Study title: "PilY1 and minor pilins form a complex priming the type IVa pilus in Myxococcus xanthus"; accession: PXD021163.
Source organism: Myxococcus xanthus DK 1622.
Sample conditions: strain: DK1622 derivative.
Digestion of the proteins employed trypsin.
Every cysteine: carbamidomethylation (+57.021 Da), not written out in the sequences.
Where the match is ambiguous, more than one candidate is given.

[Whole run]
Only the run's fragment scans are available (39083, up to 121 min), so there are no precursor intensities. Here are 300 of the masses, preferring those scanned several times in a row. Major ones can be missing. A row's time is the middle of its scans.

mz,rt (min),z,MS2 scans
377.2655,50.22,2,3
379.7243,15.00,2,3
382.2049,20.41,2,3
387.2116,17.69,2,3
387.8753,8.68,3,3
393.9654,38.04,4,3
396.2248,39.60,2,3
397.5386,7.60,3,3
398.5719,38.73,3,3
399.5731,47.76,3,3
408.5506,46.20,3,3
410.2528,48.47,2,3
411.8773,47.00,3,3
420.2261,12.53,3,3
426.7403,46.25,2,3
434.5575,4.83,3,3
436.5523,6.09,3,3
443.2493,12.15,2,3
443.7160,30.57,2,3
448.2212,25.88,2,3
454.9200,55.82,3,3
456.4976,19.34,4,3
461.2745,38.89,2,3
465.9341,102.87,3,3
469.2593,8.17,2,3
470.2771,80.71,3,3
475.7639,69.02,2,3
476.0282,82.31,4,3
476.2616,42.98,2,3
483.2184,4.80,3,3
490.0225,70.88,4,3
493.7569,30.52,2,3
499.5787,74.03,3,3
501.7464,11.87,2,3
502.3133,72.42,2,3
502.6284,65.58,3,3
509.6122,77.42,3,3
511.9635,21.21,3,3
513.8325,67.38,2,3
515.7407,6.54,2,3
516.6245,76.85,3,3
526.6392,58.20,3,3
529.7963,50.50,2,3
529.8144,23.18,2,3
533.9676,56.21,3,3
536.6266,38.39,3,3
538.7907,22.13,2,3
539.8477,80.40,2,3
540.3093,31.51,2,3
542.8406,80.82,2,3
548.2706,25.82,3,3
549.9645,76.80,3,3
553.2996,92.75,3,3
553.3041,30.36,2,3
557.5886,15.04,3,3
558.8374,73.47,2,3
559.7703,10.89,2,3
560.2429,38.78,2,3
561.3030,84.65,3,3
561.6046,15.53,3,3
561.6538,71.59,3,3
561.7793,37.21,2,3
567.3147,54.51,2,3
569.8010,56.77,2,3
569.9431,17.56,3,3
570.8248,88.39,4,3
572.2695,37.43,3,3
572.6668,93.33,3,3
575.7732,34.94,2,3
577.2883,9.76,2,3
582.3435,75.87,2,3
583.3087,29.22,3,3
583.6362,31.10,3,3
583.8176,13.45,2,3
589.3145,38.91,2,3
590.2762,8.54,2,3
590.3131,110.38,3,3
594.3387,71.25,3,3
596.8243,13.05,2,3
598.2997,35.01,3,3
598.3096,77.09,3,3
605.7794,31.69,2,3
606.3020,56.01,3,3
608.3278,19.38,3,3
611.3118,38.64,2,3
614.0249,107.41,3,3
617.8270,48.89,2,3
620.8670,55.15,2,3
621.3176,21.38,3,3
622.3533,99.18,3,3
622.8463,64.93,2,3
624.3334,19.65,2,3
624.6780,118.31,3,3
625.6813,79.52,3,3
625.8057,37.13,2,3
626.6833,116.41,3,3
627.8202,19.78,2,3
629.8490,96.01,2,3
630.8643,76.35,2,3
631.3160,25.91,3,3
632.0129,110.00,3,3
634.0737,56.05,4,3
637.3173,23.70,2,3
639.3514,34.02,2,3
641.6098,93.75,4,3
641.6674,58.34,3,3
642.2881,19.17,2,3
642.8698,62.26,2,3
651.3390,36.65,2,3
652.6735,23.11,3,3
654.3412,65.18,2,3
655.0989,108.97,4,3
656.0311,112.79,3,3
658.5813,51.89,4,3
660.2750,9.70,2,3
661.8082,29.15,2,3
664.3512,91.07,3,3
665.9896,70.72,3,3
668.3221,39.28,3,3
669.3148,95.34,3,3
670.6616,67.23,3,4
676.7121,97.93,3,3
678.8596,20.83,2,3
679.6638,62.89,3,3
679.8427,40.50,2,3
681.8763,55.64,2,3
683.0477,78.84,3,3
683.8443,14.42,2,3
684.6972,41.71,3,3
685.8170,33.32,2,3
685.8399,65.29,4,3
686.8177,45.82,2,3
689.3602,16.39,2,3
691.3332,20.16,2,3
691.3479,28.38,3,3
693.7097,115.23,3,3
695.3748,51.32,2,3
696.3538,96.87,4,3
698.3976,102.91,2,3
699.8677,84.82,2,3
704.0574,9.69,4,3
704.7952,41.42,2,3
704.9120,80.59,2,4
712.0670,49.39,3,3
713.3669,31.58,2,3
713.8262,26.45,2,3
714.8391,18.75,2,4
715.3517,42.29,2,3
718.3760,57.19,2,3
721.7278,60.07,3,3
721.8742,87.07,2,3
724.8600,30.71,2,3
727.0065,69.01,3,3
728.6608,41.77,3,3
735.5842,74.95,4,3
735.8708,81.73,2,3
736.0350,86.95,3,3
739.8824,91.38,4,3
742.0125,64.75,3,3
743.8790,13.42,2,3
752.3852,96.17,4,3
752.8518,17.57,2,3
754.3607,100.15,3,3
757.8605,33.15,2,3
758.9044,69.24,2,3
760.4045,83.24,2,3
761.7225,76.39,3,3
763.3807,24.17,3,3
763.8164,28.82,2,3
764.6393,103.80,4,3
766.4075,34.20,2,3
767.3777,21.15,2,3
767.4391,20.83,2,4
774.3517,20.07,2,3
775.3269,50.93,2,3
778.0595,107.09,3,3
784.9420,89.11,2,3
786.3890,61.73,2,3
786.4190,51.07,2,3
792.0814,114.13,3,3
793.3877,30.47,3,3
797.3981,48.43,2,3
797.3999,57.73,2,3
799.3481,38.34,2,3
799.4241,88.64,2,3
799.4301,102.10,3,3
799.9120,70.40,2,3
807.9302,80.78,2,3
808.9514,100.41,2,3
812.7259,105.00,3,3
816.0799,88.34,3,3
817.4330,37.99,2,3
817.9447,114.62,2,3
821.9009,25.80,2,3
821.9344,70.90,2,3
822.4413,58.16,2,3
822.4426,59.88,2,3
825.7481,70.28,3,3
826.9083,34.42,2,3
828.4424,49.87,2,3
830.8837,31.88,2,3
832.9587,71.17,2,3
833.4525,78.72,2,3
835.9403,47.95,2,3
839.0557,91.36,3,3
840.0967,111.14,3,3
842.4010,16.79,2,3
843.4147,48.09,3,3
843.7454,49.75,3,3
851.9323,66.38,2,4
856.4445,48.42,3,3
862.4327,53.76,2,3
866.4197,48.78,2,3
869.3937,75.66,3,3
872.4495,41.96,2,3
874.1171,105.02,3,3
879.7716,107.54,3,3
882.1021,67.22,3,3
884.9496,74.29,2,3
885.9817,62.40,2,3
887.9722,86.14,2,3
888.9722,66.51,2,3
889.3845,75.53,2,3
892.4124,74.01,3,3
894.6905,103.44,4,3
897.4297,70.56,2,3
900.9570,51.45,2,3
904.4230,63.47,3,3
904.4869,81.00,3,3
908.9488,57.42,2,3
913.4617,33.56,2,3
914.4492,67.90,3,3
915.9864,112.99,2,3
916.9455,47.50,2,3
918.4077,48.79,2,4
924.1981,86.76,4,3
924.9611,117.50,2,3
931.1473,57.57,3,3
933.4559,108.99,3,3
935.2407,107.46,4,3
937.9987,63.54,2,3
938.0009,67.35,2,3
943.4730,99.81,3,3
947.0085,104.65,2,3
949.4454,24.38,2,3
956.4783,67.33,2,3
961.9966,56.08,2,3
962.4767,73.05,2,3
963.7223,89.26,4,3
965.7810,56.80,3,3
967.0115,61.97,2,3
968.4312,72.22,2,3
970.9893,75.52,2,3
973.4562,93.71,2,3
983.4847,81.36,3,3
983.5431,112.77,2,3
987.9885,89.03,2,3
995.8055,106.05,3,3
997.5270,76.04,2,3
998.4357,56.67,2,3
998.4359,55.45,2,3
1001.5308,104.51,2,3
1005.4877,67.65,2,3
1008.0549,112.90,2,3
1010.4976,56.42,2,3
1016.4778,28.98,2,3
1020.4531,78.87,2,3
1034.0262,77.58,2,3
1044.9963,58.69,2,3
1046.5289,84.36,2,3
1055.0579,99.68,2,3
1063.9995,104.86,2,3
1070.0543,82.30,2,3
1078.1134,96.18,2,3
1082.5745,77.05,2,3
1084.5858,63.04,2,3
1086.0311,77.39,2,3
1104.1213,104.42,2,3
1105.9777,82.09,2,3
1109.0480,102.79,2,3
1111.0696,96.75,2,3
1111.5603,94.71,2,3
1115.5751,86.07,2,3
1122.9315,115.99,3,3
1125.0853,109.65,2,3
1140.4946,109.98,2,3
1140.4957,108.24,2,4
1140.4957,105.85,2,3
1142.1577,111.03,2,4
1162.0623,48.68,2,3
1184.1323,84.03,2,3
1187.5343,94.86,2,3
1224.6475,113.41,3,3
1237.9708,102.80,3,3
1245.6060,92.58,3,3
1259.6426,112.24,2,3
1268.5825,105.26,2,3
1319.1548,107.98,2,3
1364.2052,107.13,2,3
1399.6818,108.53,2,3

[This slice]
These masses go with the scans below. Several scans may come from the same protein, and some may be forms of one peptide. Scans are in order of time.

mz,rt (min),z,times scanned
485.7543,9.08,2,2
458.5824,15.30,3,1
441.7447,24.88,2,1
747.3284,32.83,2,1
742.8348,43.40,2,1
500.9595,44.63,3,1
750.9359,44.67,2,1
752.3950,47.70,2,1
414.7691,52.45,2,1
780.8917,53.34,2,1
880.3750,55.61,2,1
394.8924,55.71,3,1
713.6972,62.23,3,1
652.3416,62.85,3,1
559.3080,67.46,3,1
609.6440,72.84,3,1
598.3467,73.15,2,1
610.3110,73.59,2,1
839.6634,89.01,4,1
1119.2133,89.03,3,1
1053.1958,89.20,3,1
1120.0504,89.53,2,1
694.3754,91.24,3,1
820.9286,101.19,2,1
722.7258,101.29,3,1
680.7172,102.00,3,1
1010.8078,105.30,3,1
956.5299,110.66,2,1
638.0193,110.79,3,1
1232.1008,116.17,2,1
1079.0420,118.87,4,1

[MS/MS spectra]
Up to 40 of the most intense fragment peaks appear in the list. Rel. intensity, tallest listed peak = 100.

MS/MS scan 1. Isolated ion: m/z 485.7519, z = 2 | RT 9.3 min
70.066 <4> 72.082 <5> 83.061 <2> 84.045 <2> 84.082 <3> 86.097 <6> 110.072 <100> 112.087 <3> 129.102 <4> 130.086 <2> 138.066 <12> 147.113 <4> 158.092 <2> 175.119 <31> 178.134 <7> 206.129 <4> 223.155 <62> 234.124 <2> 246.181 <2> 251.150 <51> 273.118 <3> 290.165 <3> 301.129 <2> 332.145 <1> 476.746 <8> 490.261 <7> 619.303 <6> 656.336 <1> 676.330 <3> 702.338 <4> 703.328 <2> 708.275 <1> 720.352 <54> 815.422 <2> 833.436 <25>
Sequence: HLTETVDR
Match confidence: confident, 99%
Lower-ranked matches: nothing close
Source protein: Chaperone protein DnaK (dnaK, P95334)
Peak annotations: Imm-H = 110.072 | a2+ = 223.155 | y6+ = 720.352 | b2+ = 251.150 | y1+ = 175.119 | y7+ = 833.436 | p-H2O++ = 476.746 | y4+ = 490.261 | Imm-L/I = 86.097 | y5+ = 619.303 | Imm-V = 72.082 | y6-H2O+ = 702.338 | Imm-R-NH3 = 112.087 | y2-NH3+ = 273.118 | y7-H2O+ = 815.422 | y1-NH3+ = 158.092 | Imm-E-H2O = 84.045 | y6-NH3+ = 703.328 | internal TET = 332.145

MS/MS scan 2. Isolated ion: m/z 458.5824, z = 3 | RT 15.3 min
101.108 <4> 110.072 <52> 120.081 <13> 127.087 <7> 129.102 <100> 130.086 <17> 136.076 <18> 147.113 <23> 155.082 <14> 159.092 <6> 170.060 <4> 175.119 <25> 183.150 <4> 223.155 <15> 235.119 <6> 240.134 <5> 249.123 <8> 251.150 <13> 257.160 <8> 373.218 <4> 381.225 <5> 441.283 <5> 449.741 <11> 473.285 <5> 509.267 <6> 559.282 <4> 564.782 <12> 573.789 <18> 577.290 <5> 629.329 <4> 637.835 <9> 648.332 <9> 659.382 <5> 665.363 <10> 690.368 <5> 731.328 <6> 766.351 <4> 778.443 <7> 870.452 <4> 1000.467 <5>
Sequence: VKEFFGREPHK
Match confidence: confident, 99%
Lower-ranked matches: nothing close
Source protein: Chaperone protein DnaK (dnaK, P95334)
Peak annotations: y1-H2O+ = 129.102 | Imm-H = 110.072 | y1+ = 147.113 | y9++ = 573.789 | y1-NH3+ = 130.086 | Imm-F = 120.081 | y9-H2O++ = 564.782 | y10++ = 637.835 | y8++ = 509.267 | y3+ = 381.225 | b6-H2O+ = 690.368 | y7+ = 870.452 | Imm-K = 101.108

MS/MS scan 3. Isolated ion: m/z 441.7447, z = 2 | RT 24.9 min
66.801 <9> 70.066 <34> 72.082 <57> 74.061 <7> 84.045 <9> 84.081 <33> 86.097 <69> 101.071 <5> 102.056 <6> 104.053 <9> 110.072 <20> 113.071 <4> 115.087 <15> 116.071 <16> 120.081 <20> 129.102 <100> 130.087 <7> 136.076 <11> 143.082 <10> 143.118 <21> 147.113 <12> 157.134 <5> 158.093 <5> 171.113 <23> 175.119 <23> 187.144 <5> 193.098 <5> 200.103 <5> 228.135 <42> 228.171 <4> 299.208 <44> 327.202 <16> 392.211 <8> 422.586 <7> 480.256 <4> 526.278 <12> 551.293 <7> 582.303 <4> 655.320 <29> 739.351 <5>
Sequence: VKEFFGR
Match confidence: confident, 99%
Lower-ranked matches: nothing close
Source protein: Chaperone protein DnaK (dnaK, P95334)
Peak annotations: Imm-V = 72.082 | Imm-K-NH3 = 84.081 | y5+ = 655.320 | y1+ = 175.119 | Imm-F = 120.081 | y4+ = 526.278 | Imm-E-H2O = 84.045 | y6++ = 392.211 | Imm-E = 102.056 | y1-NH3+ = 158.093 | b2+ = 228.171

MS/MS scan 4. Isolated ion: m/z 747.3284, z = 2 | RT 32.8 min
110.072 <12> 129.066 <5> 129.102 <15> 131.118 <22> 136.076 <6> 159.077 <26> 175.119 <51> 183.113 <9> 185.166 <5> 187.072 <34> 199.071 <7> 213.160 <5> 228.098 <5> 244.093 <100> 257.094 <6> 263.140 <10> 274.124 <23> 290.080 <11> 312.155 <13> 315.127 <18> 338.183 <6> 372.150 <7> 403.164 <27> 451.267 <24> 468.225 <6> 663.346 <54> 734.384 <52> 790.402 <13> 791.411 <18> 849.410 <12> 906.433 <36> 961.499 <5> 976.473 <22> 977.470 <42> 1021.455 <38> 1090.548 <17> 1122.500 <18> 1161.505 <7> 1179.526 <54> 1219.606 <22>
Sequence: DAGAGTDGDAPDLYR
Match confidence: confident, 99%
Lower-ranked matches: nothing close
Source protein: Xylulokinase (MXAN_2879, Q1D8D3)
Peak annotations: b3+ = 244.093 | y11+ = 1179.526 | y5+ = 663.346 | y6+ = 734.384 | y1+ = 175.119 | y9+ = 1021.455 | y8+ = 906.433 | b2+ = 187.072 | a2+ = 159.077 | y3+ = 451.267 | b4+ = 315.127 | y10+ = 1122.500 | y7+ = 849.410 | b5+ = 372.150 | y2+ = 338.183 | Imm-Y = 136.076 | internal AG = 129.066

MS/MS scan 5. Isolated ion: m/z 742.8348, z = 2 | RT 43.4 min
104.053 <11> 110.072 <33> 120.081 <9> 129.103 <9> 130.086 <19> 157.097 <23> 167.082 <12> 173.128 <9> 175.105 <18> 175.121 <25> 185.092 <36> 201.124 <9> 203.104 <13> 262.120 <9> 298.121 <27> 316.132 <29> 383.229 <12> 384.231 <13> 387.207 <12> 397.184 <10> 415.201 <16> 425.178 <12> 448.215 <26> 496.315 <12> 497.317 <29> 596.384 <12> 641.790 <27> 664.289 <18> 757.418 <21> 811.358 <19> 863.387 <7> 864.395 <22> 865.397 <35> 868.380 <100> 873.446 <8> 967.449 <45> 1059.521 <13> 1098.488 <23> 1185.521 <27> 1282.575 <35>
Sequence: TTPSMVGFTDSGER
Match confidence: probable, 90%
Lower-ranked matches: nothing close
Source protein: Chaperone protein DnaK (dnaK, P95334)
Peak annotations: y8+ = 868.380 | y9+ = 967.449 | b2-H2O+ = 185.092 | y12+ = 1282.575 | internal PSM = 316.132 | y12++ = 641.790 | internal PSM-H2O = 298.121 | y11+ = 1185.521 | y4+ = 448.215 | y1+ = 175.121 | y10+ = 1098.488 | internal VG = 157.097 | y7+ = 811.358 | y6+ = 664.289 | a2+ = 175.105 | internal PSMV = 415.201 | b2+ = 203.104 | Imm-M = 104.053 | internal VG-CO = 129.103 | Imm-F = 120.081

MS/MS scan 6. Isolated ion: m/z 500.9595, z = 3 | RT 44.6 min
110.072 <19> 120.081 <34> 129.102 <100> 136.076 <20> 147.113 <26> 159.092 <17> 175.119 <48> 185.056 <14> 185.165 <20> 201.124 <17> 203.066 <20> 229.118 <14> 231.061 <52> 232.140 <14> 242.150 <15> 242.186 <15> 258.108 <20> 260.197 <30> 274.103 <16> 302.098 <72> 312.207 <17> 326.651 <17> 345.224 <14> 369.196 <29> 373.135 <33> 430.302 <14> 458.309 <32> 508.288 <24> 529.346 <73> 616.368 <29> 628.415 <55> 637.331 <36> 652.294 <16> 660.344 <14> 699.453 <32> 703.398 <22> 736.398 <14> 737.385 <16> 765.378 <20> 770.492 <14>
Sequence: LKEVLNTSDAAVLK
Match confidence: probable, 90%
Lower-ranked matches: nothing close
Source protein: Chaperone protein DnaK (dnaK, P95334)
Peak annotations: y1-H2O+ = 129.102 | y2+ = 260.197 | y6+ = 616.368 | y1+ = 147.113 | y7+ = 703.398 | b2+ = 242.186 | y4+ = 430.302

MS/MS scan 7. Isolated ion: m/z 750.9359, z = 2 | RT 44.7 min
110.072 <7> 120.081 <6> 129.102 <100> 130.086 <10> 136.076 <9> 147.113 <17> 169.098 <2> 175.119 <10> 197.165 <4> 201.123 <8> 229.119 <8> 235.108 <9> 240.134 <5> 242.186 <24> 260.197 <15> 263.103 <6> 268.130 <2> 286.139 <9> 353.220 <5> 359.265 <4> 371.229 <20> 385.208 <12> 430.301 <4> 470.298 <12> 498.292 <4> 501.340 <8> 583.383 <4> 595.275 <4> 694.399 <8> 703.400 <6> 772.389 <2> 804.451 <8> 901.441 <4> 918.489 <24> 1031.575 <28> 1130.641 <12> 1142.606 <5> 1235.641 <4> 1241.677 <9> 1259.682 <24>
Same neutral mass as scan 6, in a different charge state and at about the same time. The peaks in common include that scan's b2+, y1+, y2+, y4+ and y7+.
Sequence: LKEVLNTSDAAVLK
Match confidence: confident, 99%
Lower-ranked matches: nothing close
Source protein: Chaperone protein DnaK (dnaK, P95334)
Peak annotations: y1-H2O+ = 129.102 | y10+ = 1031.575 | b2+ = 242.186 | y12+ = 1259.682 | y9+ = 918.489 | b3+ = 371.229 | y1+ = 147.113 | y2+ = 260.197 | b4+ = 470.298 | y11+ = 1130.641 | y1-NH3+ = 130.086 | b12+ = 1241.677 | y5+ = 501.340 | internal EV = 229.119 | y8+ = 804.451 | y13++ = 694.399 | internal EV-CO = 201.123 | y7+ = 703.400 | b3-H2O+ = 353.220 | b11+ = 1142.606 | y4+ = 430.301 | y3+ = 359.265 | b5+ = 583.383

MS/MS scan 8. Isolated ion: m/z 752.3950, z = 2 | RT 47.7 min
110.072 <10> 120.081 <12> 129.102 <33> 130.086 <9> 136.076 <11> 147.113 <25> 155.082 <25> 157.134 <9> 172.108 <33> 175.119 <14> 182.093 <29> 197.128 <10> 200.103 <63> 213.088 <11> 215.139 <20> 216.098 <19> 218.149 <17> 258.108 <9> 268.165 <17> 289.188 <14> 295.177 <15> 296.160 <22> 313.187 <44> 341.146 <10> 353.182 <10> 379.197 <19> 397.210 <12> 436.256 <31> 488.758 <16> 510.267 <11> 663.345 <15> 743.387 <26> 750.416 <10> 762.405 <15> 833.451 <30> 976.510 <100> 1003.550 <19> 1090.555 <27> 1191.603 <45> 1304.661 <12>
Sequence: QAITNPENTVFAAK
Match confidence: confident, 99%
Lower-ranked matches: nothing close
Source protein: Chaperone protein DnaK (dnaK, P95334)
Peak annotations: y9+ = 976.510 | b2+ = 200.103 | y11+ = 1191.603 | b3+ = 313.187 | a2+ = 172.108 | y1-H2O+ = 129.102 | y4+ = 436.256 | b2-H2O+ = 182.093 | y10+ = 1090.555 | p-H2O++ = 743.387 | y1+ = 147.113 | b3-NH3+ = 296.160 | internal IT = 215.139 | internal TN = 216.098 | y2+ = 218.149 | y9++ = 488.758 | b3-H2O+ = 295.177 | y3+ = 289.188 | b4-NH3+ = 397.210 | Imm-F = 120.081 | b5-H2O+ = 510.267 | internal IT-H2O = 197.128 | internal NPE = 341.146 | y7+ = 750.416 | y1-NH3+ = 130.086

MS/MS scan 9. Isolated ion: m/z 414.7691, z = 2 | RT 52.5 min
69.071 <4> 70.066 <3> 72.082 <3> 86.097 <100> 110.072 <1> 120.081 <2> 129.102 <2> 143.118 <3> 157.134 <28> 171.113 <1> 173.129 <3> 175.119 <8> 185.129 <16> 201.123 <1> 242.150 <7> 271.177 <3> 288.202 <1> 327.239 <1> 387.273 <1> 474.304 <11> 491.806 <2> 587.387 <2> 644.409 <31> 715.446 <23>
Sequence: IAGLSVLR
Match confidence: confident, 99%
Lower-ranked matches: nothing close
Source protein: Chaperone protein DnaK (dnaK, P95334)
Peak annotations: Imm-L/I = 86.097 | y6+ = 644.409 | a2+ = 157.134 | y7+ = 715.446 | b2+ = 185.129 | y4+ = 474.304 | y1+ = 175.119 | b3+ = 242.150 | internal GL-CO = 143.118 | internal LS-CO = 173.129 | y2-NH3+ = 271.177 | Imm-V = 72.082 | y5+ = 587.387 | y3+ = 387.273 | internal GL = 171.113 | y2+ = 288.202 | internal LS = 201.123

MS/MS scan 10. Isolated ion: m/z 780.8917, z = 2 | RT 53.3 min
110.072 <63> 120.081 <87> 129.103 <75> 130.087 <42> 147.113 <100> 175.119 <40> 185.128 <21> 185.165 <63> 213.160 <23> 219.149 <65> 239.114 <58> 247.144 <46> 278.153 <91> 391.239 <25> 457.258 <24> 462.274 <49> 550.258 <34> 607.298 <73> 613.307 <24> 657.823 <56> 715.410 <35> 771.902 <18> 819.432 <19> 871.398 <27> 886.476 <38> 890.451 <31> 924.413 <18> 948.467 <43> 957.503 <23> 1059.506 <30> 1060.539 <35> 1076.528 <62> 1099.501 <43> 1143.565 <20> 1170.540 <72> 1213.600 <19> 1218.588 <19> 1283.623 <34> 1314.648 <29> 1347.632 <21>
Sequence: FVTHQEELDALMK
Match confidence: confident, 99%
Lower-ranked matches: nothing close
Source protein: Multidrug ABC transporter ATP-binding protein (A0A1P8VQ76)
Peak annotations: y1+ = 147.113 | y2+ = 278.153 | Imm-F = 120.081 | y1-H2O+ = 129.103 | y10++ = 607.298 | b10+ = 1170.540 | a2+ = 219.149 | Imm-H = 110.072 | y9+ = 1076.528 | internal TH = 239.114 | y11++ = 657.823 | y4+ = 462.274 | b2+ = 247.144 | y8+ = 948.467 | b9+ = 1099.501 | y1-NH3+ = 130.087 | b11+ = 1283.623 | b9++ = 550.258 | y9-NH3+ = 1059.506 | y11+ = 1314.648 | b7+ = 871.398 | y3+ = 391.239 | b5+ = 613.307 | internal AL = 185.128 | y7+ = 819.432 | y10+ = 1213.600

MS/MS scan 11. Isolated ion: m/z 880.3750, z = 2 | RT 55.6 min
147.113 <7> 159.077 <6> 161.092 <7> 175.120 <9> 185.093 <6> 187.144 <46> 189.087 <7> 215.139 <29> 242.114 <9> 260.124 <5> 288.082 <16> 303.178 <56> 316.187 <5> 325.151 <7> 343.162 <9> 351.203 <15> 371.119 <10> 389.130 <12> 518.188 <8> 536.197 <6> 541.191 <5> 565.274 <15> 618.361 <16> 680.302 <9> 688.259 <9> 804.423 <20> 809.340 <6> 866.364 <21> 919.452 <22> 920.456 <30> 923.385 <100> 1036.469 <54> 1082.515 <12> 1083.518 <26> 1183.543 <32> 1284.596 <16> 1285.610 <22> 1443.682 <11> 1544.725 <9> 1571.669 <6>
Sequence: STN[Deamidated]GDTFLGGEDFDQR
Match confidence: confident, 98%
Lower-ranked matches: nothing close
Source protein: Chaperone protein DnaK (dnaK, P95334)
Peak annotations: y8+ = 923.385 | y2+ = 303.178 | y9+ = 1036.469 | y10+ = 1183.543 | y11+ isotope = 1285.610 | y7+ = 866.364 | internal N[Deamidated]GD = 288.082 | y11+ = 1284.596 | y4+ = 565.274 | internal TN[Deamidated]GD = 389.130 | y5+ = 680.302 | y1+ = 175.120 | b2+ = 189.087 | a2+ = 161.092 | y14+ = 1571.669 | y6+ = 809.340

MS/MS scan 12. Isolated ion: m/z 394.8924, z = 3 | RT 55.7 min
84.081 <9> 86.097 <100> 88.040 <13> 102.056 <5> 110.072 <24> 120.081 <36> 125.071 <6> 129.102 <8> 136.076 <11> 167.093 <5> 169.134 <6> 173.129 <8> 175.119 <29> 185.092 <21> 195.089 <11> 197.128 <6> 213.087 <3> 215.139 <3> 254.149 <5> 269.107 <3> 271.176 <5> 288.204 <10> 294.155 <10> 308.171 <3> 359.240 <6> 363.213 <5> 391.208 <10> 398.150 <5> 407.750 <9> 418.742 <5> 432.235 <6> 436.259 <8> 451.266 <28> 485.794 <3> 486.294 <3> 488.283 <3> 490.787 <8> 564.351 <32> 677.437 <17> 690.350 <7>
Sequence: DPVGHILYLR
Match confidence: confident, 99%
Lower-ranked matches: nothing close
Source protein: Xylulokinase (MXAN_2879, Q1D8D3)
Peak annotations: Imm-L/I = 86.097 | y4+ = 564.351 | y1+ = 175.119 | y3+ = 451.266 | Imm-H = 110.072 | a2+ = 185.092 | y5+ = 677.437 | a1+ = 88.040 | Imm-Y = 136.076 | internal GH = 195.089 | internal VGH = 294.155 | internal PVGH = 391.208 | y2+ = 288.204 | y6++ = 407.750 | y7++ = 436.259 | internal PV = 197.128 | internal PV-CO = 169.134 | internal PVG = 254.149 | y2-NH3+ = 271.176 | internal GH-CO = 167.093 | b2+ = 213.087 | y8++ isotope = 486.294 | y8++ = 485.794 | internal GHI = 308.171

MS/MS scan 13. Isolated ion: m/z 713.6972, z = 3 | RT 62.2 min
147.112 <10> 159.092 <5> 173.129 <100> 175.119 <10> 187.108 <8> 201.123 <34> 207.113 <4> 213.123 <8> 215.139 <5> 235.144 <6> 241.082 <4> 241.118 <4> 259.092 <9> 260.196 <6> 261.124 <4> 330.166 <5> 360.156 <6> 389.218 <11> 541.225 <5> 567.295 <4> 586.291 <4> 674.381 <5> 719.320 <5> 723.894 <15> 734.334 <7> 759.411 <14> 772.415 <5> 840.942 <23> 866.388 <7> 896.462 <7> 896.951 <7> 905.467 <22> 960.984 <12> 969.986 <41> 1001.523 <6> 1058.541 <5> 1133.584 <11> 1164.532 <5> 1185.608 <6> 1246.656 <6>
Sequence: SLEEYASLLSEKDREEIK
Match confidence: confident, 99%
Lower-ranked matches: nothing close
Source protein: Chaperone protein DnaK (dnaK, P95334)
Peak annotations: a2+ = 173.129 | y16++ = 969.986 | b2+ = 201.123 | y14++ = 840.942 | y15++ = 905.467 | y12++ = 723.894 | y13++ = 759.411 | y16-H2O++ = 960.984 | y9+ = 1133.584 | y1+ = 147.112 | internal EE = 259.092 | y15-H2O++ = 896.462 | y15-NH3++ = 896.951 | y2+ = 260.196 | y10+ = 1246.656 | b3+ = 330.166 | y5+ = 674.381 | y9++ = 567.295 | internal EE-H2O = 241.082

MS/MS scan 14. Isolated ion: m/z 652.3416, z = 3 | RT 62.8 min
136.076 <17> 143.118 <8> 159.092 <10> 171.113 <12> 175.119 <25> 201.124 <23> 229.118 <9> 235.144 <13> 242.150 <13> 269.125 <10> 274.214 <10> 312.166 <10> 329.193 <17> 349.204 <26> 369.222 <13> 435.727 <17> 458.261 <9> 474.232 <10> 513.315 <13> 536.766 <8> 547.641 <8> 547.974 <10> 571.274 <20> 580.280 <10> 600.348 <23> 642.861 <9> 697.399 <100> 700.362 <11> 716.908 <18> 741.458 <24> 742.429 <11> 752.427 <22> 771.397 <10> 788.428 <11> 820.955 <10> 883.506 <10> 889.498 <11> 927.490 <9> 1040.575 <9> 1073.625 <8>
Sequence: KTDLFHQMASVPSALPGR
Match confidence: confident, 99%
Lower-ranked matches: nothing close
Source protein: Xylulokinase (MXAN_2879, Q1D8D3)
Peak annotations: y7+ = 697.399 | y7++ = 349.204 | y1+ = 175.119 | y6+ = 600.348 | internal DL-CO = 201.124 | b10-H2O++ = 571.274 | y3+ = 329.193 | b7++ = 435.727 | y5+ = 513.315 | y9+ = 883.506 | b10++ = 580.280 | y3-NH3+ = 312.166 | b4+ = 458.261 | internal DL = 229.118 | b9++ = 536.766
Probably mixed in: YVLGVAPEDLAR, charge 2, m/z 651.86; its peaks: y6+ = 700.362 | y7+ = 771.397 | y9+ = 927.490 | y10+ = 1040.575

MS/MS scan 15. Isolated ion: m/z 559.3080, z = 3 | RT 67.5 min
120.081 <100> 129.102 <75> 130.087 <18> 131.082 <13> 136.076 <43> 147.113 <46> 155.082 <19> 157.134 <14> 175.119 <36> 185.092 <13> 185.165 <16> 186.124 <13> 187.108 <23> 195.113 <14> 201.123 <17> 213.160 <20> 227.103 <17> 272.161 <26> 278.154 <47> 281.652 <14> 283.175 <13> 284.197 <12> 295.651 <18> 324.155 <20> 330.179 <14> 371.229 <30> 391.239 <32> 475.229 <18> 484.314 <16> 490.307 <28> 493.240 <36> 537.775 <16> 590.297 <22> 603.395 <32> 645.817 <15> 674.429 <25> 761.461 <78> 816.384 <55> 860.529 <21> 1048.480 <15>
Sequence: GKGYSPPEVSAIVLMK
Match confidence: confident, 99%
Lower-ranked matches: nothing close
Source protein: Chaperone protein DnaK (dnaK, P95334)
Peak annotations: y7+ = 761.461 | y1-H2O+ = 129.102 | b8+ = 816.384 | y2+ = 278.154 | y1+ = 147.113 | Imm-Y = 136.076 | b5+ = 493.240 | y3+ = 391.239 | y5+ = 603.395 | internal VSAI = 371.229 | y4+ = 490.307 | internal SAI = 272.161 | y6+ = 674.429 | internal VS = 187.108 | b6+ = 590.297 | y8+ = 860.529 | internal PPE = 324.155 | internal IV = 213.160 | b5-H2O+ = 475.229 | y1-NH3+ = 130.087 | b6++ = 295.651 | internal PE = 227.103 | internal IV-CO = 185.165 | internal PP = 195.113 | b2+ = 186.124 | internal SP = 185.092 | internal AIV = 284.197

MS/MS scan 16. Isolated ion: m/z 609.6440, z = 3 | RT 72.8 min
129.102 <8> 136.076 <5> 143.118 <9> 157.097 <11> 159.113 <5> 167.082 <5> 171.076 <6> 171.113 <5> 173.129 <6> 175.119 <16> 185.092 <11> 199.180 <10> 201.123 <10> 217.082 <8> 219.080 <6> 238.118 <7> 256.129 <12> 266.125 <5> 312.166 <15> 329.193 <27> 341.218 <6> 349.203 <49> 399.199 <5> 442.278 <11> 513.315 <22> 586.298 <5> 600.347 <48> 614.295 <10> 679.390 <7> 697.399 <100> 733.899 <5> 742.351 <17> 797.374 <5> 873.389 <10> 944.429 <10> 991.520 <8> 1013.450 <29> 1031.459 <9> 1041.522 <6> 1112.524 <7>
Compared with scan 14, the neutral mass is about 128.09 Da lighter. The peaks in common include scan 14's y1+, y3+, y5+, y6+, y7+ and y7++.
Sequence: TDLFHQMASVPSALPGR
Match confidence: confident, 99%
Lower-ranked matches: nothing close
Source protein: Xylulokinase (MXAN_2879, Q1D8D3)
Peak annotations: y7+ = 697.399 | y7++ = 349.203 | y6+ = 600.347 | b9-H2O+ = 1013.450 | y3+ = 329.193 | y5+ = 513.315 | b6+ = 742.351 | y1+ = 175.119 | y3-NH3+ = 312.166 | internal PSA = 256.129 | y4+ = 442.278 | internal PS-CO = 157.097 | internal PS = 185.092 | b7+ = 873.389 | b8+ = 944.429 | b5+ = 614.295 | b9+ = 1031.459 | b2+ = 217.082 | y7-H2O+ = 679.390 | internal PSA-H2O = 238.118 | b10-H2O+ = 1112.524 | internal HQ = 266.125 | internal PS-H2O = 167.082 | a5+ = 586.298

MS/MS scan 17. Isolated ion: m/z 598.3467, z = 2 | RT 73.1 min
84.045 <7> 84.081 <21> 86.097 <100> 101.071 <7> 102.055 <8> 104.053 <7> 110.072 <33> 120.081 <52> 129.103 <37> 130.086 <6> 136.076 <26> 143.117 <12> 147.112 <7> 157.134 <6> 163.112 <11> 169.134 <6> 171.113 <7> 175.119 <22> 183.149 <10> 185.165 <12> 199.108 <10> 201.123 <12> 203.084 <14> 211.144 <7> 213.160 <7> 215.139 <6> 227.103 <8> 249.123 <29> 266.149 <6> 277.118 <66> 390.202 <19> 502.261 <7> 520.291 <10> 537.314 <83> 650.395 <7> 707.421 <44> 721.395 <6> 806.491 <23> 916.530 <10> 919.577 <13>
Sequence: FELVGIPPAPR
Match confidence: confident, 99%
Lower-ranked matches: nothing close
Source protein: Chaperone protein DnaK (dnaK, P95334)
Peak annotations: Imm-L/I = 86.097 | y5+ = 537.314 | b2+ = 277.118 | Imm-F = 120.081 | y7+ = 707.421 | a2+ = 249.123 | y8+ = 806.491 | y1+ = 175.119 | b3+ = 390.202 | y9+ = 919.577 | internal LV-CO = 185.165 | internal GI-CO = 143.117 | y5-NH3+ = 520.291 | internal IP-CO = 183.149 | Imm-E = 102.055 | internal GI = 171.113 | internal LV = 213.160 | y6+ = 650.395 | Imm-E-H2O = 84.045 | internal IP = 211.144 | internal PPA = 266.149

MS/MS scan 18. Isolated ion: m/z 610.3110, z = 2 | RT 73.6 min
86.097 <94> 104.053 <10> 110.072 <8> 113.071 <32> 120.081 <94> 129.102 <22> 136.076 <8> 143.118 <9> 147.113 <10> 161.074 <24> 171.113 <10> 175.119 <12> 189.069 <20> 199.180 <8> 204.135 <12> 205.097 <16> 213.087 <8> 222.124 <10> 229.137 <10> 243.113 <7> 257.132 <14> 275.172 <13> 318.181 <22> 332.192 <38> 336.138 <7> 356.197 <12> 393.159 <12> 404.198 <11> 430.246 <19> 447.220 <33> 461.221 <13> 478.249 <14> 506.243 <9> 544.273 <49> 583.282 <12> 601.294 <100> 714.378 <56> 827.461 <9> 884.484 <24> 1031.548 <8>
Sequence: GMFGLLGPN[Deamidated]GAGK
Match confidence: confident, 99%
Lower-ranked matches: nothing close
Source protein: Multidrug ABC transporter ATP-binding protein (A0A1P8VQ76)
Peak annotations: y7+ = 601.294 | Imm-L/I = 86.097 | Imm-F = 120.081 | y8+ = 714.378 | y6+ = 544.273 | y4+ = 332.192 | y5+ = 447.220 | y10+ = 884.484 | a2+ = 161.074 | y1-H2O+ = 129.102 | internal FGL = 318.181 | b2+ = 189.069 | internal FG = 205.097 | a5+ = 478.249 | y3+ = 275.172 | y2+ = 204.135 | b4+ = 393.159 | internal GL = 171.113 | y1+ = 147.113 | Imm-M = 104.053 | b5+ = 506.243 | y9+ = 827.461 | internal GL-CO = 143.118 | y11+ = 1031.548 | internal PN[Deamidated] = 213.087 | b3+ = 336.138

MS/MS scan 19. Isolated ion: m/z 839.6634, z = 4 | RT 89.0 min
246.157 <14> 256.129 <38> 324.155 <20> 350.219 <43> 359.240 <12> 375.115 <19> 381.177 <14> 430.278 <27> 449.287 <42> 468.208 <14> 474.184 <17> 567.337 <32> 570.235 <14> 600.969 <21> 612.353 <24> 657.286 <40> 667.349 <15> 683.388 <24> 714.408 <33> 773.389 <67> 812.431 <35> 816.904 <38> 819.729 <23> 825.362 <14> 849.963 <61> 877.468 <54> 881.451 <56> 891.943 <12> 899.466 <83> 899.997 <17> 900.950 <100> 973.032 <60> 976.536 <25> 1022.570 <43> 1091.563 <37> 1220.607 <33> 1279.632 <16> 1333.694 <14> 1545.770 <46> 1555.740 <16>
Sequence: LVHVYAESPPEGFEPASPDLEDVYFHALAR
Match confidence: confident, 99%
Lower-ranked matches: nothing close
Source protein: Multidrug ABC transporter ATP-binding protein (A0A1P8VQ76)
Peak annotations: y16++ = 900.950 | b8+ = 899.466 | y13++ = 773.389 | b8-H2O+ = 881.451 | y7+ = 877.468 | y13+ = 1545.770 | b3+ = 350.219 | b4+ = 449.287 | internal PPEGFE = 657.286 | y14++ = 816.904 | internal PAS = 256.129 | y9+ = 1091.563 | b7+ = 812.431 | y10+ = 1220.607 | y6+ = 714.408 | y5+ = 567.337 | y4+ = 430.278 | y8+ = 976.536 | b5+ = 612.353 | b6+ = 683.388 | y22+++ = 819.729 | y16+++ = 600.969 | internal PPE = 324.155 | b12+ = 1279.632 | b14+ = 1555.740 | y11++ = 667.349 | y2+ = 246.157 | internal PPEG = 381.177 | y11+ = 1333.694 | internal PASPD = 468.208 | y16-H2O++ = 891.943 | y3+ = 359.240

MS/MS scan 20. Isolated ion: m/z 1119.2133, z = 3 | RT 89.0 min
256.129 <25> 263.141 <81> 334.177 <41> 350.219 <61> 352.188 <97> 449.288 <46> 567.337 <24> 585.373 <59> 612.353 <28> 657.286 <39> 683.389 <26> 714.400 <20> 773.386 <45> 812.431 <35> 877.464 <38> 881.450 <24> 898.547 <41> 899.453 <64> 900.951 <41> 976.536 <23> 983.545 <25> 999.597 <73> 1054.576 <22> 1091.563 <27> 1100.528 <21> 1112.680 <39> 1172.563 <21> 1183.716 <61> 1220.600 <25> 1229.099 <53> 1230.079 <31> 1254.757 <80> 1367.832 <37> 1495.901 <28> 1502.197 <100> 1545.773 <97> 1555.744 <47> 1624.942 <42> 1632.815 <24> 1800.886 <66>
Same neutral mass as scan 19, at another charge and at about the same time. Recurring here: that scan's y6+, y7+, y8+, y9+, y10+, y13+, y13++ and y16++.
Sequence: LVHVYAESPPEGFEPASPDLEDVYFHALAR
Match confidence: confident, 99%
Lower-ranked matches: nothing close
Source protein: Multidrug ABC transporter ATP-binding protein (A0A1P8VQ76)
Peak annotations: y13+ = 1545.773 | internal VY = 263.141 | y16+ = 1800.886 | b8+ = 899.453 | b3+ = 350.219 | y22++ = 1229.099 | b14+ = 1555.744 | b4+ = 449.288 | y13++ = 773.386 | y16++ = 900.951 | internal VYA = 334.177 | internal PPEGFE = 657.286 | y7+ = 877.464 | b7+ = 812.431 | b5+ = 612.353 | y9+ = 1091.563 | b6+ = 683.389 | internal PAS = 256.129 | y10+ = 1220.600 | b8-H2O+ = 881.450 | y5+ = 567.337 | y14+ = 1632.815 | y8+ = 976.536 | y6+ = 714.400
Probably mixed in: ILESAVEQLAAITGQKPIVTR, charge 2, m/z 1119.15; its peaks: y5+ = 585.373 | y8+ = 898.547 | b9+ = 983.545 | y9+ = 999.597 | b10+ = 1054.576 | y10+ = 1112.680 | y11+ = 1183.716 | y12+ = 1254.757 | y13+ = 1367.832 | y14+ = 1495.901 | y15+ = 1624.942

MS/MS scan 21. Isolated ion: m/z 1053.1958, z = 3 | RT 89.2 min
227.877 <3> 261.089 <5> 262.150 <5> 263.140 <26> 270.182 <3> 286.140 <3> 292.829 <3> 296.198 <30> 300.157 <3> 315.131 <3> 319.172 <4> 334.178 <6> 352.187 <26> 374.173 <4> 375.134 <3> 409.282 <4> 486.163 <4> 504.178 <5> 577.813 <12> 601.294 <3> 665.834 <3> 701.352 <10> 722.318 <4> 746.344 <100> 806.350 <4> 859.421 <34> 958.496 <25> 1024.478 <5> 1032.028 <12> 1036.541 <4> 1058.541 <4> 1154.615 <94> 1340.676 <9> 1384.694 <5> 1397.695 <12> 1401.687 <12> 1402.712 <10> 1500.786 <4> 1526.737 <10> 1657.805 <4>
Sequence: VIGIDLGTTNSCVAVMEGGEPVVIPNSEGSR
Match confidence: probable, 90%
Lower-ranked matches: nothing close
Source protein: Chaperone protein DnaK (dnaK, P95334)
Peak annotations: y7+ = 746.344 | y11+ = 1154.615 | y8+ = 859.421 | internal PVV = 296.198 | y9+ = 958.496 | b14+ = 1401.687 | y11++ = 577.813 | y14+ = 1397.695 | y15+ = 1526.737 | y13+ = 1340.676 | y2+ = 262.150 | internal ME = 261.089 | b14-NH3+ = 1384.694 | b15+ = 1500.786 | y16+ = 1657.805 | internal PVVI = 409.282 | y3+ = 319.172 | b3+ = 270.182 | internal GID = 286.140 | internal MEGG = 375.134

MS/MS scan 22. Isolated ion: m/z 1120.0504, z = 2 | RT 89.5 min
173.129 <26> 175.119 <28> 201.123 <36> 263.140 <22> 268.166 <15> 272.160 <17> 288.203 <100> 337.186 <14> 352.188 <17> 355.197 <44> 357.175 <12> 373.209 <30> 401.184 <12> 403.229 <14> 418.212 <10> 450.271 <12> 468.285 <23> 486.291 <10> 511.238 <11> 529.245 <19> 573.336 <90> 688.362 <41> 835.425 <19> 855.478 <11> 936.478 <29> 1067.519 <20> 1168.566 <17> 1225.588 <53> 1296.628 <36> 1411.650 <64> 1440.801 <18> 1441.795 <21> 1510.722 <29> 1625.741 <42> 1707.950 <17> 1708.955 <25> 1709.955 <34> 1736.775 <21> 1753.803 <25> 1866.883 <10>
Sequence: SIATLQDVDAGTMTFDGIDLR
Match confidence: confident, 99%
Lower-ranked matches: nothing close
Source protein: Multidrug ABC transporter ATP-binding protein (A0A1P8VQ76)
Peak annotations: y2+ = 288.203 | y5+ = 573.336 | y13+ = 1411.650 | y11+ = 1225.588 | b4-H2O+ = 355.197 | y15+ = 1625.741 | y6+ = 688.362 | y12+ = 1296.628 | b2+ = 201.123 | b4+ = 373.209 | y14+ = 1510.722 | y8+ = 936.478 | y1+ = 175.119 | a2+ = 173.129 | y16+ = 1753.803 | b5-H2O+ = 468.285 | y16-NH3+ = 1736.775 | y9+ = 1067.519 | y7+ = 835.425 | b3+ = 272.160 | y10+ = 1168.566 | y3+ = 403.229 | internal LQD = 357.175 | b5+ = 486.291 | y17+ = 1866.883

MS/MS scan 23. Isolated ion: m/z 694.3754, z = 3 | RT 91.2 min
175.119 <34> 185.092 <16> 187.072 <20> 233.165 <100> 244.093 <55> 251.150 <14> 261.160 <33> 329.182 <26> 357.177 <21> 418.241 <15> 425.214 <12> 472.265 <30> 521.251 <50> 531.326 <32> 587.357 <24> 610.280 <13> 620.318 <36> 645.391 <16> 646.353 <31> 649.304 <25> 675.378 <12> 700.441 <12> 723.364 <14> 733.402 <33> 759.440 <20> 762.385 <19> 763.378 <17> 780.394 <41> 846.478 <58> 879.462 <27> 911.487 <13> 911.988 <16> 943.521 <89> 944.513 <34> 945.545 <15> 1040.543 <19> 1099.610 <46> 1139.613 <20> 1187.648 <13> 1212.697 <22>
Sequence: DAGIPAQQINQVLLVGGMTR
Match confidence: confident, 99%
Lower-ranked matches: nothing close
Source protein: Chaperone protein DnaK (dnaK, P95334)
Peak annotations: y8+ = 846.478 | b3+ = 244.093 | y5+ = 521.251 | y6+ = 620.318 | y1+ = 175.119 | y7+ = 733.402 | a4+ = 329.182 | b4+ = 357.177 | b2+ = 187.072 | b8-H2O+ = 763.378 | y9+ = 945.545 | y11+ = 1187.648 | internal PAQQ = 425.214

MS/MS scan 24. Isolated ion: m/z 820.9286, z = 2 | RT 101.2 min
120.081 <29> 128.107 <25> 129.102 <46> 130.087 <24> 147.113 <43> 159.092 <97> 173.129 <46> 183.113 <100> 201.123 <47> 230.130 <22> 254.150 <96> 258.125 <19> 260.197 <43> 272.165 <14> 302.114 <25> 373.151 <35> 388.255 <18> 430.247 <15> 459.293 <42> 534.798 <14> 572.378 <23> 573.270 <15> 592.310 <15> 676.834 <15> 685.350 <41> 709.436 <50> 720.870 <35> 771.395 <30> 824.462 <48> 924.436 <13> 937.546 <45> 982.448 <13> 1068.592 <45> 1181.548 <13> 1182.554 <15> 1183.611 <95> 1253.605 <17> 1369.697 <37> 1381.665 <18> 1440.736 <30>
Sequence: VTAWDMLDHLAQLK
Match confidence: confident, 99%
Lower-ranked matches: nothing close
Source protein: Multidrug ABC transporter ATP-binding protein (A0A1P8VQ76)
Peak annotations: b2-H2O+ = 183.113 | Imm-W = 159.092 | b3-H2O+ = 254.150 | y10+ = 1183.611 | y6+ = 709.436 | y7+ = 824.462 | b2+ = 201.123 | y1-H2O+ = 129.102 | a2+ = 173.129 | y9+ = 1068.592 | y8+ = 937.546 | y1+ = 147.113 | y2+ = 260.197 | y4+ = 459.293 | y11++ = 685.350 | y11+ = 1369.697 | y12++ = 720.870 | internal AWD = 373.151 | y12+ = 1440.736 | y13++ = 771.395 | internal WD = 302.114 | y1-NH3+ = 130.087 | y5+ = 572.378 | internal AW-CO = 230.130 | internal AW = 258.125 | y3+ = 388.255 | b12+ = 1381.665 | b11+ = 1253.605 | y10++ = 592.310 | y11-NH3++ = 676.834 | b10+ = 1182.554 | b5+ = 573.270 | y9++ = 534.798

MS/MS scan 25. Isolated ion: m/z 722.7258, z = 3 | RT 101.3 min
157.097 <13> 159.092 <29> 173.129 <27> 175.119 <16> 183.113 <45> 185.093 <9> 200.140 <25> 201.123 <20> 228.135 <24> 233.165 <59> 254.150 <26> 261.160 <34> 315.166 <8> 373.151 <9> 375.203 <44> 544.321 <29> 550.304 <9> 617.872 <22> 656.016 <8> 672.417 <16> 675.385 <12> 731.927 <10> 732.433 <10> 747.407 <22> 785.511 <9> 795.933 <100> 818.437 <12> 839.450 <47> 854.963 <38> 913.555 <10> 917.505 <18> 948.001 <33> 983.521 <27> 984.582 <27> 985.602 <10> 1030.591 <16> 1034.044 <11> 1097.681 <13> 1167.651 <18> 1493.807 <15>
Relative to scan 24, the neutral mass is about 525.31 Da heavier. Shared peaks include scan 24's b2+. Moved by the same mass, divided by the ion's charge: scan 24's y1+ to 672.417 (y6+ here), y3+ to 913.555 (y8+ here), y5+ to 1097.681 (y10+ here), y10++ to 854.963 (y15++ here), y11++ to 948.001 (y16++ here).
Sequence: VTAWDMLDHLAQLKGLAQR
Match confidence: probable, 90%
Lower-ranked matches: nothing close
Source protein: Multidrug ABC transporter ATP-binding protein (A0A1P8VQ76)
Peak annotations: b2-H2O+ = 183.113 | y15++ = 854.963 | y16++ = 948.001 | y5+ = 544.321 | Imm-W = 159.092 | y17++ = 983.521 | a2+ = 173.129 | b3-H2O+ = 254.150 | y11++ = 617.872 | b2+ = 201.123 | y6+ = 672.417 | y1+ = 175.119 | y10+ = 1097.681 | y12++ = 675.385 | y18++ = 1034.044 | y8+ = 913.555 | y13++ isotope = 732.433 | y13++ = 731.927 | internal AWD = 373.151 | y17+++ = 656.016

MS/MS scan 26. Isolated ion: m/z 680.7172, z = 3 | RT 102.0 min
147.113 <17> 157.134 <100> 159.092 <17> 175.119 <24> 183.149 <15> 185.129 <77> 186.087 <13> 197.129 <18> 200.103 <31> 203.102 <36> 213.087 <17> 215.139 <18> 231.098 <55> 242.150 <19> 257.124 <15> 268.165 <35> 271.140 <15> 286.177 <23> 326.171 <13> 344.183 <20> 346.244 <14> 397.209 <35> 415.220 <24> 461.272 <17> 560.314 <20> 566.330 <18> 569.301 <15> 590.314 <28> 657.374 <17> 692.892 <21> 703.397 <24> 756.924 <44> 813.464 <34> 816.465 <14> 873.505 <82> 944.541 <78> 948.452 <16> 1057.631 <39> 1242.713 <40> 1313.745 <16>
Sequence: ALTELGAAAGQLAGLIEDAKK
Match confidence: confident, 99%
Lower-ranked matches: nothing close
Source protein: Mce family protein (MXAN_0251, Q1DFP1)
Peak annotations: a2+ = 157.134 | y8+ = 873.505 | y9+ = 944.541 | b2+ = 185.129 | internal TE = 231.098 | y16++ = 756.924 | y12+ = 1242.713 | y10+ = 1057.631 | internal TE-CO = 203.102 | b4-H2O+ = 397.209 | b3-H2O+ = 268.165 | y17++ = 813.464 | internal GAA = 200.103 | y5+ = 590.314 | y6+ = 703.397 | b4+ = 415.220 | b3+ = 286.177 | y14++ = 692.892 | internal LTE = 344.183 | internal QL = 242.150 | internal LT-H2O = 197.129 | internal LT = 215.139 | y1+ = 147.113 | internal TE-H2O = 213.087 | y13++ = 657.374 | y4+ = 461.272 | y13+ = 1313.745 | internal GAAA = 271.140 | internal AGQ = 257.124 | y3+ = 346.244 | internal LTE-H2O = 326.171 | internal GQ = 186.087

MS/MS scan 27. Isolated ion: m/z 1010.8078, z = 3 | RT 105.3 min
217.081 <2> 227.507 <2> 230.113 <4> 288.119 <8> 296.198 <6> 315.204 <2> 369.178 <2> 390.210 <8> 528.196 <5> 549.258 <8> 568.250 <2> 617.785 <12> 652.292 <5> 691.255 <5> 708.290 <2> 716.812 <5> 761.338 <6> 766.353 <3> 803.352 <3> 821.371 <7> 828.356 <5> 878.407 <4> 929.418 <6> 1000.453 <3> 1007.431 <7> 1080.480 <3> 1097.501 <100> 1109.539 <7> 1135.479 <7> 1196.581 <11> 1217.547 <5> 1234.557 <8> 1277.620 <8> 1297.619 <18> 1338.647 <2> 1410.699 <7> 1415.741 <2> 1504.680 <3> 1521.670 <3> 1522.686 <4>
Sequence: QTAEDYLGEQVSEAVITVPAYFNDSQR
Match confidence: probable, 90%
Lower-ranked matches: nothing close
Source protein: Chaperone protein DnaK (dnaK, P95334)
Peak annotations: y9+ = 1097.501 | y11+ = 1297.619 | y10+ = 1196.581 | y9++ = 549.258 | internal SEA = 288.119 | y3+ = 390.210 | b11+ = 1234.557 | b9+ = 1007.431 | b10+ = 1135.479 | y12+ = 1410.699 | b7+ = 821.371 | y7+ = 929.418 | b6-NH3+ = 691.255 | b5-NH3+ = 528.196 | b11-NH3+ = 1217.547 | b14+ isotope = 1522.686 | b2+ = 230.113 | y9-NH3+ = 1080.480 | y6+ = 766.353 | b7-H2O+ = 803.352 | y8+ = 1000.453 | b14+ = 1521.670 | internal SE = 217.081 | b6+ = 708.290

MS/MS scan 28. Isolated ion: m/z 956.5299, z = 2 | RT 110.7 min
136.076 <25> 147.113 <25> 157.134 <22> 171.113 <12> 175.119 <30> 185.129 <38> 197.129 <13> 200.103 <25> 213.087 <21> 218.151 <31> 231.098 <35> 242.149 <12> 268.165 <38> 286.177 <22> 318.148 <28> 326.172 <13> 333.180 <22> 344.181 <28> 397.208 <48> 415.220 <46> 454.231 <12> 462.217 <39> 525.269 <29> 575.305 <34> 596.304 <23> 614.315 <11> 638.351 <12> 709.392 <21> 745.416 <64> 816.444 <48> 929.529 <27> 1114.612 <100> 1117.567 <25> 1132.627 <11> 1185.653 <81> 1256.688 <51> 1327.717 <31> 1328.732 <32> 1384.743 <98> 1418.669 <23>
Relative to scan 26, the neutral mass is about 128.08 Da lighter. The peaks in common include scan 26's b2+, b3+, b4+ and y1+. Shifted by that mass: scan 26's y4+ to 333.180 (y3+ here), y5+ to 462.217 (y4+ here), y6+ to 575.305 (y5+ here), y8+ to 745.416 (y7+ here), y9+ to 816.444 (y8+ here).
Sequence: ALTELGAAAGQLAGLIEDAK
Match confidence: probable, 90%
Lower-ranked matches: nothing close
Source protein: Mce family protein (MXAN_0251, Q1DFP1)
Peak annotations: y11+ = 1114.612 | y15+ = 1384.743 | y12+ = 1185.653 | y7+ = 745.416 | y13+ = 1256.688 | y8+ = 816.444 | b4-H2O+ = 397.208 | b4+ = 415.220 | y4+ = 462.217 | b3-H2O+ = 268.165 | b2+ = 185.129 | internal TE = 231.098 | y5+ = 575.305 | y14+ = 1327.717 | y2+ = 218.151 | internal LTE = 344.181 | y9+ = 929.529 | internal GAA = 200.103 | y1+ = 147.113 | b3+ = 286.177 | y3+ = 333.180 | a2+ = 157.134 | b8-H2O+ = 709.392 | internal TE-H2O = 213.087 | internal LTE-H2O = 326.172 | internal QL = 242.149 | internal LG = 171.113 | b7-H2O+ = 638.351

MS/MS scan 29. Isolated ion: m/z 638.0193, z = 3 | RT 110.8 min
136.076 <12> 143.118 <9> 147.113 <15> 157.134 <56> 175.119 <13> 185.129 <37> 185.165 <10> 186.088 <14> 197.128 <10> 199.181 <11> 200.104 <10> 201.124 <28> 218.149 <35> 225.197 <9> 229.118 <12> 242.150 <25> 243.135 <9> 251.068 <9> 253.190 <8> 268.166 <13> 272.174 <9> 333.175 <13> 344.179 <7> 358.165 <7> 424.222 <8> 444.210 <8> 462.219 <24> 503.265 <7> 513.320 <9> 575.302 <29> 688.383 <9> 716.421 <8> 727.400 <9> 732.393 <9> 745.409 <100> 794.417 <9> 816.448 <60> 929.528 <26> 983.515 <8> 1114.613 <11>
The same neutral mass as scan 28, in a different charge state and at about the same time. The peaks in common include that scan's y2+, y3+, y4+, y5+, y7+, y8+, y9+ and y11+.
Sequence: ALTELGAAAGQLAGLIEDAK
Match confidence: confident, 99%
Lower-ranked matches: nothing close
Source protein: Mce family protein (MXAN_0251, Q1DFP1)
Peak annotations: y7+ = 745.409 | y8+ = 816.448 | a2+ = 157.134 | b2+ = 185.129 | y2+ = 218.149 | y5+ = 575.302 | y2-NH3+ = 201.124 | y9+ = 929.528 | internal QL = 242.150 | y4+ = 462.219 | y1+ = 147.113 | internal GQ = 186.088 | b3-H2O+ = 268.166 | y3+ = 333.175 | y11+ = 1114.613 | internal GAA = 200.104 | y6+ = 688.383 | internal EL = 243.135 | b8+ = 727.400 | b11+ = 983.515 | y4-H2O+ = 444.210 | internal LTE = 344.179

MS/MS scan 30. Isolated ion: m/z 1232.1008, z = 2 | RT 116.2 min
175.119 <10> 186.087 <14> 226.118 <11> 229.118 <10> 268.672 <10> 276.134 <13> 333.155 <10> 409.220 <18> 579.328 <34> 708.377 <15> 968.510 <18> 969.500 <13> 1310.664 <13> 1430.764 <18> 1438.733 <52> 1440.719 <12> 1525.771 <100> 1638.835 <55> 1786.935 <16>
Sequence: no confident match

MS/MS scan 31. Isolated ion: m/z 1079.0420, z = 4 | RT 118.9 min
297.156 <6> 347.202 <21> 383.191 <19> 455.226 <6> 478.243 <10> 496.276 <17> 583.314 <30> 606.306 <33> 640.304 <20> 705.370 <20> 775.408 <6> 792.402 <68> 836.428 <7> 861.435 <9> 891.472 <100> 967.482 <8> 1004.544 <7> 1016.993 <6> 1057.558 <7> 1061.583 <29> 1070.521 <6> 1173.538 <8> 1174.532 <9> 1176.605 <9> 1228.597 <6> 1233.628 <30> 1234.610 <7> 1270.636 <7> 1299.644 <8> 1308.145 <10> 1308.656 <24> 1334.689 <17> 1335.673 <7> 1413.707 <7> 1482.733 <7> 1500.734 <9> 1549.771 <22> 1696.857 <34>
Sequence: unknown

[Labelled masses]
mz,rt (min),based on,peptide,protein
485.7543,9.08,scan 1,HLTETVDR,dnaK
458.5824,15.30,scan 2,VKEFFGREPHK,dnaK
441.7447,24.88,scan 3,VKEFFGR,dnaK
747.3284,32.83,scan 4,DAGAGTDGDAPDLYR,Xylulokinase (Q1D8D3)
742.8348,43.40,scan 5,TTPSMVGFTDSGER,dnaK
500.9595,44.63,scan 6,LKEVLNTSDAAVLK,dnaK
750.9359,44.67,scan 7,LKEVLNTSDAAVLK,dnaK
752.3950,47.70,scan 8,QAITNPENTVFAAK,dnaK
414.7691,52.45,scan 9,IAGLSVLR,dnaK
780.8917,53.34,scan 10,FVTHQEELDALMK,Multidrug ABC transporter ATP-binding protein (A0A1P8VQ76)
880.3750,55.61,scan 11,STN[Deamidated]GDTFLGGEDFDQR,dnaK
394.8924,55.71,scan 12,DPVGHILYLR,Xylulokinase (Q1D8D3)
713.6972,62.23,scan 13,SLEEYASLLSEKDREEIK,dnaK
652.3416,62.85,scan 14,KTDLFHQMASVPSALPGR,Xylulokinase (Q1D8D3)
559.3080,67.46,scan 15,GKGYSPPEVSAIVLMK,dnaK
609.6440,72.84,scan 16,TDLFHQMASVPSALPGR,Xylulokinase (Q1D8D3)
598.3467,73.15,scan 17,FELVGIPPAPR,dnaK
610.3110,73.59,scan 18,GMFGLLGPN[Deamidated]GAGK,Multidrug ABC transporter ATP-binding protein (A0A1P8VQ76)
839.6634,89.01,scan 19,LVHVYAESPPEGFEPASPDLEDVYFHALAR,Multidrug ABC transporter ATP-binding protein (A0A1P8VQ76)
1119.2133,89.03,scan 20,LVHVYAESPPEGFEPASPDLEDVYFHALAR,Multidrug ABC transporter ATP-binding protein (A0A1P8VQ76)
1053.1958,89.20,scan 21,VIGIDLGTTNSCVAVMEGGEPVVIPNSEGSR,dnaK
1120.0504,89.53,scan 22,SIATLQDVDAGTMTFDGIDLR,Multidrug ABC transporter ATP-binding protein (A0A1P8VQ76)
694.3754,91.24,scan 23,DAGIPAQQINQVLLVGGMTR,dnaK
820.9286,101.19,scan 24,VTAWDMLDHLAQLK,Multidrug ABC transporter ATP-binding protein (A0A1P8VQ76)
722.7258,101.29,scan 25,VTAWDMLDHLAQLKGLAQR,Multidrug ABC transporter ATP-binding protein (A0A1P8VQ76)
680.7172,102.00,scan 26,ALTELGAAAGQLAGLIEDAKK,Mce family protein (Q1DFP1)
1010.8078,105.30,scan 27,QTAEDYLGEQVSEAVITVPAYFNDSQR,dnaK
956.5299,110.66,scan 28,ALTELGAAAGQLAGLIEDAK,Mce family protein (Q1DFP1)
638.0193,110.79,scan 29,ALTELGAAAGQLAGLIEDAK,Mce family protein (Q1DFP1)
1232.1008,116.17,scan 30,not assigned,-
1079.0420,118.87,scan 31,not assigned,-

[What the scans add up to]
- Scans 1, 2, 3, 5, 6, 7, 8, 9, 11, 13, 15, 17, 21, 23 and 27: 14 peptides of Chaperone protein DnaK (dnaK, P95334). These scans cover residues 4-48, 57-70, 107-122, 125-151, 160-167, 218-233, 294-301, 325-344, 352-362, 456-466, 548-565 and 571-584 of its 607 residues.
- Scans 4, 12, 14 and 16: 4 peptides of Xylulokinase (MXAN_2879, Q1D8D3). These scans cover residues 153-162, 297-314 and 340-354 of its 535 residues.
- Scans 10, 18, 19, 20, 22, 24 and 25: 6 peptides of Multidrug ABC transporter ATP-binding protein (A0A1P8VQ76). These scans cover residues 49-61, 67-87, 110-128, 252-264 and 279-308 of its 313 residues.
- Scans 26, 28 and 29: 2 peptides of Mce family protein (MXAN_0251, Q1DFP1). These scans cover residues 265-285 of its 402 residues.